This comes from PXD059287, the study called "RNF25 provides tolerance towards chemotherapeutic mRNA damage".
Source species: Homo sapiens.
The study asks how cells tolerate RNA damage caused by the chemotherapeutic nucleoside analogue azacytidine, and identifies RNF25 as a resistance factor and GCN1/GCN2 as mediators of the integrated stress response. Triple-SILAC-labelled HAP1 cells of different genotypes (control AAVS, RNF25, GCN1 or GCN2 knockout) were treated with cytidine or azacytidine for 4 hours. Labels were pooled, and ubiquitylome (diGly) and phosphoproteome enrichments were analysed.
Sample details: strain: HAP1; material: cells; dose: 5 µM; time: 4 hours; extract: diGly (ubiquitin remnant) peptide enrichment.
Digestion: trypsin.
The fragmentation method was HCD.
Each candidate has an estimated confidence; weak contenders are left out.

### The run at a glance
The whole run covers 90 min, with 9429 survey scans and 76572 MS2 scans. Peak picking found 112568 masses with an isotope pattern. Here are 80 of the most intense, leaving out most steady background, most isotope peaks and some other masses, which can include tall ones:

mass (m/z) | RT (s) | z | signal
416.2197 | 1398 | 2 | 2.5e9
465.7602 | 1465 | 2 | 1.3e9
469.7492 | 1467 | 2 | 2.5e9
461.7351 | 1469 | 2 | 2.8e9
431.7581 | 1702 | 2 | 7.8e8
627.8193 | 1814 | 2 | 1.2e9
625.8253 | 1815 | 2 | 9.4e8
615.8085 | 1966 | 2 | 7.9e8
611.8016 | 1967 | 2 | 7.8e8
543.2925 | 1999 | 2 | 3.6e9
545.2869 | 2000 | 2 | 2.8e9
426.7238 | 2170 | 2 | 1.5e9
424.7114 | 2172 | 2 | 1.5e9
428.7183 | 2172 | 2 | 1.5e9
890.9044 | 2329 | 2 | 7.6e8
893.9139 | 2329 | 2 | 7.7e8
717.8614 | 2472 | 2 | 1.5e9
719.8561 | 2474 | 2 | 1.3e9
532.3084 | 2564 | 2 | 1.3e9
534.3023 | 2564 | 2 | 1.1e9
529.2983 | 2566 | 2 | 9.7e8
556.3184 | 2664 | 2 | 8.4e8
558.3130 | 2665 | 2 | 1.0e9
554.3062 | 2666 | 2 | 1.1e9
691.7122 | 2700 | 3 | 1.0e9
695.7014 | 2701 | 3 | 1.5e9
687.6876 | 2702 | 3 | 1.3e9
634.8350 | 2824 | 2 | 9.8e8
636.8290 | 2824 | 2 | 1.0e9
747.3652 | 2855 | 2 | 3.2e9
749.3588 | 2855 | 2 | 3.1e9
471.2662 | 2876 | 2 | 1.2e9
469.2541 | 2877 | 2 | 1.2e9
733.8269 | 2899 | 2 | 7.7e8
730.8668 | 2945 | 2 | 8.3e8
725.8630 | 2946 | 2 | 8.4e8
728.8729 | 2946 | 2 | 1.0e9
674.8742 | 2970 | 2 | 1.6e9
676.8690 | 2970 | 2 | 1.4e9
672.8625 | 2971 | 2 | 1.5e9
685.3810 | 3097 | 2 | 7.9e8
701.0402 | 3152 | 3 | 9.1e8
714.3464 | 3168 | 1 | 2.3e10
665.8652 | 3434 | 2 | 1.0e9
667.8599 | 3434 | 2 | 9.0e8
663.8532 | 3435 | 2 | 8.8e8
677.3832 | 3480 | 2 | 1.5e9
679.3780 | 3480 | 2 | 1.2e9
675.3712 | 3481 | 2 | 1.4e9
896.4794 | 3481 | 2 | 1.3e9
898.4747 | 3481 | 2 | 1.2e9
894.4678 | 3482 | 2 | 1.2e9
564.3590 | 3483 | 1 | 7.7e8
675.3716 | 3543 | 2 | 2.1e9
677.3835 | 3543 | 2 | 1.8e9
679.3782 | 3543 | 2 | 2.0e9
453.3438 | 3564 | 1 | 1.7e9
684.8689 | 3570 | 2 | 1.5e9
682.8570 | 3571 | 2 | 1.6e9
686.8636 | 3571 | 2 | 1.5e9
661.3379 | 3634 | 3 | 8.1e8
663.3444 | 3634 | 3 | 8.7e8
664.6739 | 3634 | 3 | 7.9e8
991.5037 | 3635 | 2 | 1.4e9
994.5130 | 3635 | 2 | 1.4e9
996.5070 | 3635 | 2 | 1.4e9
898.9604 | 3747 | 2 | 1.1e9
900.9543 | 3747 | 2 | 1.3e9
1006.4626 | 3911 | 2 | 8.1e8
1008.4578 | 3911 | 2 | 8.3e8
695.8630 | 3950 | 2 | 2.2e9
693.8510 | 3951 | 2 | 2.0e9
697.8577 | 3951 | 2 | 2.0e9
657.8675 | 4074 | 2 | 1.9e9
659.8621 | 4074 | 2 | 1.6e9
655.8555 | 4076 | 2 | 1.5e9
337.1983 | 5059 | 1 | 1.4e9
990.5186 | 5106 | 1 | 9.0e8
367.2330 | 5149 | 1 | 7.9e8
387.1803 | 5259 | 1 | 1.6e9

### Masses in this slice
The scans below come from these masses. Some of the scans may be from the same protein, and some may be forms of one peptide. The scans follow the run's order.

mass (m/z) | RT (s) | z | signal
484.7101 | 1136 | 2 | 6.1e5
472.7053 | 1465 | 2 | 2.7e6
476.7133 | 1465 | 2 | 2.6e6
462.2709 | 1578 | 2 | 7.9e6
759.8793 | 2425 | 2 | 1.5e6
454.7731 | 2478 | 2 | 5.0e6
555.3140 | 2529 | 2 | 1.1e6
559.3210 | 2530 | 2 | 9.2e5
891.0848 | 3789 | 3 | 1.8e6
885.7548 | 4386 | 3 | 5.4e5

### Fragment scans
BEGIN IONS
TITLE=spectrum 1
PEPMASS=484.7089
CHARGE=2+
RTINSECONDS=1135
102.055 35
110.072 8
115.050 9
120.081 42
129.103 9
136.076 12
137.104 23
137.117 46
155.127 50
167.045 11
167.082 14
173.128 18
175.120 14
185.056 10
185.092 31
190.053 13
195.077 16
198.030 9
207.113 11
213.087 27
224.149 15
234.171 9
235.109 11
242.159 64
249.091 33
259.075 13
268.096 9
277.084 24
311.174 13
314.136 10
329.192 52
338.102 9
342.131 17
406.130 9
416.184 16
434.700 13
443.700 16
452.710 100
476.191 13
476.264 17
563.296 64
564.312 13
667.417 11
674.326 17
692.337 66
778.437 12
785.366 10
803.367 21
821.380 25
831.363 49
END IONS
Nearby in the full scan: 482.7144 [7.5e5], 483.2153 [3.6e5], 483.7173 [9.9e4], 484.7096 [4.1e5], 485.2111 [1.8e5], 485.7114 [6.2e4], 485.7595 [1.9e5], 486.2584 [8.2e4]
Top candidate: M[Oxidation]EESFSSK[Label:13C(6)15N(2)]
P(correct): 99%
Also possible: none in contention
From: Lamina-associated polypeptide 2, isoforms beta/gamma (TMPO, P42167)
Assigned peaks: 452.710 (p-CH4SO^2), 692.337 (y6), 242.159 (y2), 563.296 (y5), 329.192 (y3), 155.127 (y1), 137.117 (y1-H2O), 120.081 (imm F), 102.055 (imm E), 249.091 (a2), 213.087 (b2-CH4SO), 821.380 (y7), 277.084 (b2), 803.367 (y7-H2O), 476.264 (y4), 674.326 (y6-H2O), 342.131 (b3-CH4SO), 224.149 (y2-H2O), 259.075 (b2-H2O), 476.191 (p-NH3^2), 235.109 (SF internal), 207.113 (SF-CO internal), 406.130 (b3)

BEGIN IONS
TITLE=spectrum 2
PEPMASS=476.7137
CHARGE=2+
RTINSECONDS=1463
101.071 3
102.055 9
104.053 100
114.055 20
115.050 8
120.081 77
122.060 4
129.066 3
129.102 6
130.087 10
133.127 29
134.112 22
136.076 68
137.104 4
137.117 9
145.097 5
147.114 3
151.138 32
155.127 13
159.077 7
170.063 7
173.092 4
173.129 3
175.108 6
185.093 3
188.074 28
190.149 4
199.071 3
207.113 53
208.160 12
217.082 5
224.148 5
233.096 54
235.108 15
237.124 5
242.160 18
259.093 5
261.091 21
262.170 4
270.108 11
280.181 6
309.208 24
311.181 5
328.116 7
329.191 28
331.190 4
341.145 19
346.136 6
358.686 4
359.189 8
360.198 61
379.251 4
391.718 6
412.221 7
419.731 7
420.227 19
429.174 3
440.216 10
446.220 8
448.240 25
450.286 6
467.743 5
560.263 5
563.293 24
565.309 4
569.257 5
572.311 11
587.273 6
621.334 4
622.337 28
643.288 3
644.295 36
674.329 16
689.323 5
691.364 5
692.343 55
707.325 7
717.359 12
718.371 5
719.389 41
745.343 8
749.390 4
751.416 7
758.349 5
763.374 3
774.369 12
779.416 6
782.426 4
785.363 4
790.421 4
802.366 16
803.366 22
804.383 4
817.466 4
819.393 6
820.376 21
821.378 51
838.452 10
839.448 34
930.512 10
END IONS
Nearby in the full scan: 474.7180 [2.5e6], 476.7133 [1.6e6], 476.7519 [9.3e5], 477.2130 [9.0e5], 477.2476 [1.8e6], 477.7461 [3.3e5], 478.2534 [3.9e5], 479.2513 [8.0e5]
Relative to scan 1, the neutral mass is about 15.99 Da lighter. Shared peaks include scan 1's y1, y2, y3, y5 and y7. Shifted by that mass: scan 1's b2 to 261.091.
Top candidate: MEESFSSK[Label:13C(6)15N(2)]
P(correct): 99%
Also possible: none in contention
From: Lamina-associated polypeptide 2, isoforms beta/gamma (TMPO, P42167)
Assigned peaks: 104.053 (imm M), 120.081 (imm F), 233.096 (a2), 821.378 (y7), 329.191 (y3), 563.293 (y5), 803.366 (y7-H2O), 261.091 (b2), 242.160 (y2), 674.329 (y6-H2O), 155.127 (y1), 102.055 (imm E), 137.117 (y1-H2O), 311.181 (y3-H2O), 224.148 (y2-H2O)

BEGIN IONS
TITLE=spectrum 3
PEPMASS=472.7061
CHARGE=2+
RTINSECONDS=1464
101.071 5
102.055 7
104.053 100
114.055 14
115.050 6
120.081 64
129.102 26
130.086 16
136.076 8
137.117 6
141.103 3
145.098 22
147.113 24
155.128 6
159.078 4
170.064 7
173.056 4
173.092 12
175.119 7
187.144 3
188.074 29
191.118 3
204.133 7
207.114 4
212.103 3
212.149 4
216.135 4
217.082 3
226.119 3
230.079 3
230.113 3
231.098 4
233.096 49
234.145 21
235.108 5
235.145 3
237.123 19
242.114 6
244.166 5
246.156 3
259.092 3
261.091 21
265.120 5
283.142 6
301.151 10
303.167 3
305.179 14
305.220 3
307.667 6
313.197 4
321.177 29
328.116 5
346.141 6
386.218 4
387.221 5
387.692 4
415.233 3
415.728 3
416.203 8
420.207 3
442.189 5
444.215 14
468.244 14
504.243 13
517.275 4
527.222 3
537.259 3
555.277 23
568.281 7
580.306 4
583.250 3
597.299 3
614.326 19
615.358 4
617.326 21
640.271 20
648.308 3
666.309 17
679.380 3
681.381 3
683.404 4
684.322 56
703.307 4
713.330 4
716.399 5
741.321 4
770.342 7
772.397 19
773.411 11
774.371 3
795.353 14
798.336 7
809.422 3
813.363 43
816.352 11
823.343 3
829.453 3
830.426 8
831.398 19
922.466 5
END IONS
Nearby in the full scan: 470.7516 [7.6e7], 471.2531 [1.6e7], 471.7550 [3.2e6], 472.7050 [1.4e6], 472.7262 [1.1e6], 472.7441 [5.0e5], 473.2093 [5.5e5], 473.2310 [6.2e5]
Against scan 2, this peptide measures about 8.02 Da lighter. The peaks in common include that scan's b2. Shifted by that mass: scan 2's y1 to 147.113, y2 to 234.145, y3 to 321.177, y5 to 555.277, y7 to 813.363.
Top candidate: MEESFSSK
P(correct): 99%
Also possible: none in contention
From: Lamina-associated polypeptide 2, isoforms beta/gamma (TMPO, P42167)
Assigned peaks: 104.053 (imm M), 120.081 (imm F), 684.322 (y6), 233.096 (a2), 813.363 (y7), 321.177 (y3), 129.102 (y1-H2O), 147.113 (y1), 555.277 (y5), 261.091 (b2), 234.145 (y2), 666.309 (y6-H2O), 130.086 (y1-NH3), 468.244 (y4), 795.353 (y7-H2O), 102.055 (imm E), 235.108 (SF internal), 216.135 (y2-H2O), 207.114 (SF-CO internal), 231.098 (EE-CO internal), 303.167 (y3-H2O), 217.082 (ES internal), 259.092 (EE internal)

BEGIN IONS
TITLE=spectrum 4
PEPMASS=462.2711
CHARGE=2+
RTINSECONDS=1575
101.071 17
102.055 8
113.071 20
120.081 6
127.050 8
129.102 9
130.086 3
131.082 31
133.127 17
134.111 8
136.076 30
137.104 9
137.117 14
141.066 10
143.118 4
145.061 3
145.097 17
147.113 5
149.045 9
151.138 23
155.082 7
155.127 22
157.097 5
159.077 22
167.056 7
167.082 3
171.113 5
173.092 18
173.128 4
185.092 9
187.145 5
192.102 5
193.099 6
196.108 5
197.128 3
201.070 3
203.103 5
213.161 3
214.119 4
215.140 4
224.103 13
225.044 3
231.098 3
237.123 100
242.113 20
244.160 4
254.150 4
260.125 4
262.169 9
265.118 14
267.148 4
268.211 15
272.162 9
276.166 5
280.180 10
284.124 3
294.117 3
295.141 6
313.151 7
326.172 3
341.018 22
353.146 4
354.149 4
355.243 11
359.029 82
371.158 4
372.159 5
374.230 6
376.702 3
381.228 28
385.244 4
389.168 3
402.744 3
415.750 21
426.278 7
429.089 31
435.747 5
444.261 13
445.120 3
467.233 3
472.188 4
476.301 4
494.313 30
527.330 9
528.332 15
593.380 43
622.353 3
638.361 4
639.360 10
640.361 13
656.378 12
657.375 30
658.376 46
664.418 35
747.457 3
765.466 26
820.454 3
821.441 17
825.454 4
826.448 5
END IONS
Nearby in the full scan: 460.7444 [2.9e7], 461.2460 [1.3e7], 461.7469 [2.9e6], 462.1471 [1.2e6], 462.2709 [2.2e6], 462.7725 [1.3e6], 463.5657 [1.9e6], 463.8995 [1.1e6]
Top candidate: GTTAVLTEK[Label:2H(4)]
P(correct): 99%
Also possible: none in contention
From: Proteasome subunit beta type-7 (PSMB7, Q99436)
Assigned peaks: 593.380 (y5), 664.418 (y6), 131.082 (a2), 494.313 (y4), 381.228 (y3), 765.466 (y7), 151.138 (y1), 159.077 (b2), 242.113 (b3-H2O), 133.127 (y1-H2O), 280.180 (y2), 141.066 (b2-H2O), 272.162 (TAV internal), 262.169 (y2-H2O), 134.111 (y1-NH3), 102.055 (imm E), 313.151 (b4-H2O), 374.230 (y7-H2O^2), 476.301 (y4-H2O), 260.125 (b3), 254.150 (TAV-H2O internal), 385.244 (TAVL internal), 747.457 (y7-H2O)

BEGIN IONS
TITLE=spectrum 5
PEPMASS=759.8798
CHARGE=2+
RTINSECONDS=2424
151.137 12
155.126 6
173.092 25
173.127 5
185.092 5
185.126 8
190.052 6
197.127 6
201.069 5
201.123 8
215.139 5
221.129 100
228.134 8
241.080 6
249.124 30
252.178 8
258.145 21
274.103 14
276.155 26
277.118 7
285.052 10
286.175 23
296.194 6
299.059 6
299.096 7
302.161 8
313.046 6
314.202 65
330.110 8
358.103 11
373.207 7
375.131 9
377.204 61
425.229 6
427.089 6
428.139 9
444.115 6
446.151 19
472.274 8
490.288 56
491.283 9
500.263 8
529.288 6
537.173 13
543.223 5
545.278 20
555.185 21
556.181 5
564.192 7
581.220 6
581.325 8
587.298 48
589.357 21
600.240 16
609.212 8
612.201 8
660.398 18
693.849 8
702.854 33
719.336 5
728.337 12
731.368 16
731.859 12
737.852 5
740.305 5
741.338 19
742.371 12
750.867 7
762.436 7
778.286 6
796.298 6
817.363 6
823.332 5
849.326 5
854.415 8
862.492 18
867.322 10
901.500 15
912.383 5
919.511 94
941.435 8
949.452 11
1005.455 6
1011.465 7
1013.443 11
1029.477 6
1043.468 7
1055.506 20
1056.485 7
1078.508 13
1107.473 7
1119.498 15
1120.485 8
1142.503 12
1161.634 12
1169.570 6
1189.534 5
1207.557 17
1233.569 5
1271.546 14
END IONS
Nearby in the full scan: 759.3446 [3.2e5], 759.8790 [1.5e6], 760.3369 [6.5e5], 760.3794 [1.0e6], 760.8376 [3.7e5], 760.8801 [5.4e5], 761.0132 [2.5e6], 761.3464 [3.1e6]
Top candidate: C[+125.0477]EK[+114.0429]GTTAVLTEK
P(correct): 90%
Also possible: none in contention
From: Proteasome subunit beta type-7 (PSMB7, Q99436)
Assigned peaks: 919.511 (y9), 377.204 (y3), 490.288 (y4), 276.155 (y2), 258.145 (y2-H2O), 589.357 (y5), 660.398 (y6), 862.492 (y8), 600.240 (b3), 901.500 (y9-H2O), 1161.634 (y10), 358.103 (b2), 472.274 (y4-H2O), 330.110 (a2), 581.325 (y10^2), 1011.465 (b8-H2O), 750.867 (p-H2O^2), 373.207 (TTAV internal), 1029.477 (b8), 912.383 (b7-H2O), 201.069 (a1), 740.305 (b5-H2O)

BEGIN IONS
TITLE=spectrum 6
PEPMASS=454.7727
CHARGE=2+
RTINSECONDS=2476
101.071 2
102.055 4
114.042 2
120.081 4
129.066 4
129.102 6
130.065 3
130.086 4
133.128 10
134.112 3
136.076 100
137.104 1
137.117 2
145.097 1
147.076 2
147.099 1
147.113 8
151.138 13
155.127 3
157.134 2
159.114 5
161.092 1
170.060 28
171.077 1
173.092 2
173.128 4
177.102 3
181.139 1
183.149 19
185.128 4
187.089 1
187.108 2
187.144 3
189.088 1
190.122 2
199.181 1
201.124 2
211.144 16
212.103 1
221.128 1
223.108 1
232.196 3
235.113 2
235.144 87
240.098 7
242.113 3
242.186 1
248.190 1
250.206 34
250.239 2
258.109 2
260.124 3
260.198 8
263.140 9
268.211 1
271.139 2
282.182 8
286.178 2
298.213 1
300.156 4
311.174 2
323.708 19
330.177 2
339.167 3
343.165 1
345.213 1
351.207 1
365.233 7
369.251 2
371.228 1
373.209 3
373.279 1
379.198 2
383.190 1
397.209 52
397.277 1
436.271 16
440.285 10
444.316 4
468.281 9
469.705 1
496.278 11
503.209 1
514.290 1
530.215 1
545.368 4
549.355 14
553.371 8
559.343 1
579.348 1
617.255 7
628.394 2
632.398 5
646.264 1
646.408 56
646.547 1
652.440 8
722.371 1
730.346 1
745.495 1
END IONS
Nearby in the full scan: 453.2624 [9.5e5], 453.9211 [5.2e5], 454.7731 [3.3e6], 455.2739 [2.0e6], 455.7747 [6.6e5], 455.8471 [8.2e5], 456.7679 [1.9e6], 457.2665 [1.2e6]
Top candidate: YVPLADVK[Label:2H(4)]
P(correct): 99%
Also possible: none in contention
From: Lamina-associated polypeptide 2, isoforms beta/gamma (TMPO, P42167)
Assigned peaks: 136.076 (imm Y), 235.144 (a2), 646.408 (y6), 397.209 (PLAD internal), 250.206 (y2), 183.149 (PL-CO internal), 323.708 (y6^2), 436.271 (y4), 211.144 (PL internal), 549.355 (y5), 151.138 (y1), 496.278 (PLADV internal), 133.128 (y1-H2O), 263.140 (b2), 282.182 (PLA internal), 365.233 (y3), 185.128 (LA internal), 300.156 (LAD internal), 134.112 (y1-NH3), 232.196 (y2-H2O), 628.394 (y6-H2O), 157.134 (LA-CO internal)

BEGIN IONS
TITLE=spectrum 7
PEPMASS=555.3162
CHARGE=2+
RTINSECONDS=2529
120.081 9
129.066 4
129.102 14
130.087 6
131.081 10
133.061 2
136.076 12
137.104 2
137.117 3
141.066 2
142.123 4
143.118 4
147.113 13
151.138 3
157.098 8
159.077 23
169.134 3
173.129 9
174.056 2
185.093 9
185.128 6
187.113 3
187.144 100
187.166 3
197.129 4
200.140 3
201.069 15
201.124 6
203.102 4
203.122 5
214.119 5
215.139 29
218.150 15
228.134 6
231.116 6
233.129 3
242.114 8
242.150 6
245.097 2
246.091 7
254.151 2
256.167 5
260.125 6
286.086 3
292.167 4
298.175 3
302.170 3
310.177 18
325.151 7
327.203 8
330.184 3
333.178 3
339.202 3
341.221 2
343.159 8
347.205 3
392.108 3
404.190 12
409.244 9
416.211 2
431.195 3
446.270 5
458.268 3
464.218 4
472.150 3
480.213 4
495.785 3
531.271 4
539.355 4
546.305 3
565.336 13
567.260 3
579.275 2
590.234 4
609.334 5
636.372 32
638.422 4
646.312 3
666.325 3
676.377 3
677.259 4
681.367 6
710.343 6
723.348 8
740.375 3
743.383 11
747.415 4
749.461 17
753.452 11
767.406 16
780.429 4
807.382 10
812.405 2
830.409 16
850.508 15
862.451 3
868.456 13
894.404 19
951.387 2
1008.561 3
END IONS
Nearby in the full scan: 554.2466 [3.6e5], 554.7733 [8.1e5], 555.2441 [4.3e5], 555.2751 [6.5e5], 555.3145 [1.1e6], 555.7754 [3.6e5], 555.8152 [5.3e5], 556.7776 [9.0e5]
Top candidate: TGTTIAGVVYK
P(correct): 99%
Also possible: none in contention
From: Proteasome subunit beta type-7 (PSMB7, Q99436)
Assigned peaks: 636.372 (y6), 159.077 (b2), 310.177 (y2), 749.461 (y7), 850.508 (y8), 129.102 (y1-H2O), 147.113 (y1), 565.336 (y5), 136.076 (imm Y), 131.081 (a2), 409.244 (y3), 242.114 (b3-H2O), 327.203 (AGVV internal), 343.159 (b4-H2O), 260.125 (b3), 228.134 (AGV internal), 130.087 (y1-NH3), 242.150 (IAG internal), 256.167 (GVV internal), 292.167 (y2-H2O), 546.305 (p-H2O^2), 495.785 (y10-H2O^2), 141.066 (b2-H2O), 341.221 (IAGV internal)
Probably mixed in: TISPMVM[Oxidation]DAK/2 at m/z 554.77, with 215.139 (b2), 218.150 (y2), 302.170 (b3), 333.178 (y3), 480.213 (y4), 894.404 (y8)

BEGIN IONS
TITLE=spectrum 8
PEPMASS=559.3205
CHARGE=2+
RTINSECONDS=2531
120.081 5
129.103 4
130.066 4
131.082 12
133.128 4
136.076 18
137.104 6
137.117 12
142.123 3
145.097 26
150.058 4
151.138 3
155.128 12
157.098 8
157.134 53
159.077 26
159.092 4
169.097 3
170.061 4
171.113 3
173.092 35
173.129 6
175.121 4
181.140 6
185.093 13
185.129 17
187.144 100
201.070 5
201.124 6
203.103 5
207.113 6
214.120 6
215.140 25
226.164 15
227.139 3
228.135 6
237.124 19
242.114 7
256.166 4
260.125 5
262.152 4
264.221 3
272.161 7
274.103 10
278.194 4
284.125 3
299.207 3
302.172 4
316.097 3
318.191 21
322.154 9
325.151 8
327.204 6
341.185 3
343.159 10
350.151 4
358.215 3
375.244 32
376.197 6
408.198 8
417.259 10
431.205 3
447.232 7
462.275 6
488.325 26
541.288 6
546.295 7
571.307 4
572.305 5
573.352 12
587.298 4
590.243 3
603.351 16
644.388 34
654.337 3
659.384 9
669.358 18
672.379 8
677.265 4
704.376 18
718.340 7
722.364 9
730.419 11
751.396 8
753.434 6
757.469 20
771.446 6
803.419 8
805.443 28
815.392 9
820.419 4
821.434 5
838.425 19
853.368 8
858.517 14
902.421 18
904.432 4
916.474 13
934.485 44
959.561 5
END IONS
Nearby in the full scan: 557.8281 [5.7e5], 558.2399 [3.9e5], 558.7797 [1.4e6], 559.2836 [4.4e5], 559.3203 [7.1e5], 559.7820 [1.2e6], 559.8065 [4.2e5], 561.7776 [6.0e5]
Relative to scan 7, this peptide measures about 8.01 Da heavier. The peaks in common include that scan's b2 and b3. Shifted by that mass: scan 7's y2 to 318.191, y3 to 417.259, y5 to 573.352, y6 to 644.388, y7 to 757.469.
Top candidate: TGTTIAGVVYK[Label:13C(6)15N(2)]
P(correct): 99%
Also possible: none in contention
From: Proteasome subunit beta type-7 (PSMB7, Q99436)
Assigned peaks: 644.388 (y6), 159.077 (b2), 318.191 (y2), 757.469 (y7), 136.076 (imm Y), 858.517 (y8), 131.082 (a2), 137.117 (y1-H2O), 155.128 (y1), 573.352 (y5), 417.259 (y3), 343.159 (b4-H2O), 242.114 (b3-H2O), 959.561 (y9), 260.125 (b3)

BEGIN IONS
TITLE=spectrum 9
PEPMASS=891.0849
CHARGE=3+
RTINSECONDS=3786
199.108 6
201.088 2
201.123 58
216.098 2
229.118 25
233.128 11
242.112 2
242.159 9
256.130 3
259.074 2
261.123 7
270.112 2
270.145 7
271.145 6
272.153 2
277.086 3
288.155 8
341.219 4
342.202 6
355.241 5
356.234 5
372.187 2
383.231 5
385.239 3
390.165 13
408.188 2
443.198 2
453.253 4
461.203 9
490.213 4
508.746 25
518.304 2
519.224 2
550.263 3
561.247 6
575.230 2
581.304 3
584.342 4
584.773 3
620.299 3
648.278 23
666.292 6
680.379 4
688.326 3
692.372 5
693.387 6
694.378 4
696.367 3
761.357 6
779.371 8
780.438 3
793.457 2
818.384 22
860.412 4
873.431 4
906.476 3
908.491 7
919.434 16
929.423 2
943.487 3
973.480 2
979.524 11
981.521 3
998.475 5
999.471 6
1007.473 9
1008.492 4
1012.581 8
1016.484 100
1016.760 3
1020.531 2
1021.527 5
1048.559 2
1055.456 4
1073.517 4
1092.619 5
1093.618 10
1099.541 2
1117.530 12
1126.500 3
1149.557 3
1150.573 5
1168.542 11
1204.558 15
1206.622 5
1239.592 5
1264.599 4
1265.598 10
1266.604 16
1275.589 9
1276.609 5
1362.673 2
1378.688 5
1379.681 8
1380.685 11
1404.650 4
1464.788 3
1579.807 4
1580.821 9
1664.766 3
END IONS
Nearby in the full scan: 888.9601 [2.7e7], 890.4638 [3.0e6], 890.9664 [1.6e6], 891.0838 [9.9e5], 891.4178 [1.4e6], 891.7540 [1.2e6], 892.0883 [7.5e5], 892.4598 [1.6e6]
Top candidate: DILK[+114.0429]EM[+15.9949]FPYEASTPTGISASC[+125.0477]R
P(correct): 90%
Also possible: none in contention
From: Lamina-associated polypeptide 2, isoforms beta/gamma (TMPO, P42167)
Assigned peaks: 1016.484 (y9), 201.123 (a2), 229.118 (b2), 508.746 (y9^2), 648.278 (y5), 818.384 (y7), 919.434 (y8), 1204.558 (y11), 390.165 (PYE internal), 1117.530 (y10), 233.128 (PY-CO internal), 1275.589 (y12), 461.203 (PYEA internal), 1007.473 (b7), 261.123 (PY internal), 199.108 (TP internal), 342.202 (b3), 761.357 (y6), 666.292 (K[+114.0429]EM[+15.9949]F internal), 561.247 (y4), 999.471 (y9-NH3), 998.475 (y9-H2O), 490.213 (y3), 860.412 (b6), 1404.650 (y13), 584.342 (b4), 256.130 (PTG internal), 1664.766 (y15), 943.487 (b7-CH4SO), 696.367 (b5-NH3), 277.086 (EM[+15.9949] internal), 550.263 (y10-H2O^2), 519.224 (K[+114.0429]EM[+15.9949] internal), 372.187 (K[+114.0429]E internal), 201.088 (EA internal), 259.074 (EM[+15.9949]-H2O internal)

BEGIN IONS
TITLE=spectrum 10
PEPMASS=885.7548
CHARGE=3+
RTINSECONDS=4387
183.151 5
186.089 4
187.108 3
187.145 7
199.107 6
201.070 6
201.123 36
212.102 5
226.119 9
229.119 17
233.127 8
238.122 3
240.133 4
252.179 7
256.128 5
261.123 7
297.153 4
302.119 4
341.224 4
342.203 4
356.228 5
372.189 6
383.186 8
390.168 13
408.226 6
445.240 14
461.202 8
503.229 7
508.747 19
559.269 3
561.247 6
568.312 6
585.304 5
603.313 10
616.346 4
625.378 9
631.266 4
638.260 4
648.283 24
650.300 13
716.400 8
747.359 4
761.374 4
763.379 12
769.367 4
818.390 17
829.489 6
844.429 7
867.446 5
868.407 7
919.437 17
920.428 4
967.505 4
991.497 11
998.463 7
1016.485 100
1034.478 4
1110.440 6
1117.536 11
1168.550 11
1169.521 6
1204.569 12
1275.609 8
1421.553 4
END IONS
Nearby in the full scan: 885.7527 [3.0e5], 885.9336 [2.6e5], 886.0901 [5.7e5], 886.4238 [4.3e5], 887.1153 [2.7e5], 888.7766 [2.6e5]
Relative to scan 9, the neutral mass is about 15.99 Da lighter. Shared peaks include scan 9's y6, y7, y8, y9, y9^2, y10, y11 and y12. Moved by the same mass: that scan's b6 to 844.429, b7 to 991.497.
Top candidate: DILK[+114.0429]EMFPYEASTPTGISASC[+125.0477]R
P(correct): 90%
Also possible: none in contention
From: Lamina-associated polypeptide 2, isoforms beta/gamma (TMPO, P42167)
Assigned peaks: 1016.485 (y9), 201.123 (a2), 648.283 (y5), 508.747 (y9^2), 818.390 (y7), 229.119 (b2), 919.437 (y8), 650.300 (K[+114.0429]EMF internal), 390.168 (PYE internal), 1204.569 (y11), 991.497 (b7), 1117.536 (y10), 461.202 (PYEA internal), 1275.609 (y12), 233.127 (PY-CO internal), 261.123 (PY internal), 503.229 (K[+114.0429]EM internal), 844.429 (b6), 998.463 (y9-H2O), 199.107 (TP internal), 372.189 (K[+114.0429]E internal), 561.247 (y4), 256.128 (PTG internal), 761.374 (y6), 342.203 (b3), 559.269 (y10^2), 238.122 (PTG-H2O internal)

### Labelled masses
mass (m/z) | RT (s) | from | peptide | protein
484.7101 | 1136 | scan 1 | M[Oxidation]EESFSSK[Label:13C(6)15N(2)] | TMPO
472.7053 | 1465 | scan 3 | MEESFSSK | TMPO
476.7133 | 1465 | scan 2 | MEESFSSK[Label:13C(6)15N(2)] | TMPO
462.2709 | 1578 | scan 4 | GTTAVLTEK[Label:2H(4)] | PSMB7
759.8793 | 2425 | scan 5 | C[+125.0477]EK[+114.0429]GTTAVLTEK | PSMB7
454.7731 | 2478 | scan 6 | YVPLADVK[Label:2H(4)] | TMPO
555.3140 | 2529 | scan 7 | TGTTIAGVVYK | PSMB7
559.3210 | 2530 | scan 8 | TGTTIAGVVYK[Label:13C(6)15N(2)] | PSMB7
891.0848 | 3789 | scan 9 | DILK[+114.0429]EM[+15.9949]FPYEASTPTGISASC[+125.0477]R | TMPO
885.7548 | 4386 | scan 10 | DILK[+114.0429]EMFPYEASTPTGISASC[+125.0477]R | TMPO

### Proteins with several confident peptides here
- Scans 1, 2, 3, 6, 9 and 10: 3 peptides of Lamina-associated polypeptide 2, isoforms beta/gamma (TMPO, P42167). These scans cover residues 343-364, 382-389 and 394-401 of its 454 residues.
- Scans 4, 5, 7 and 8: 3 peptides of Proteasome subunit beta type-7 (PSMB7, Q99436). These scans cover residues 42-52 and 247-258 of its 277 residues.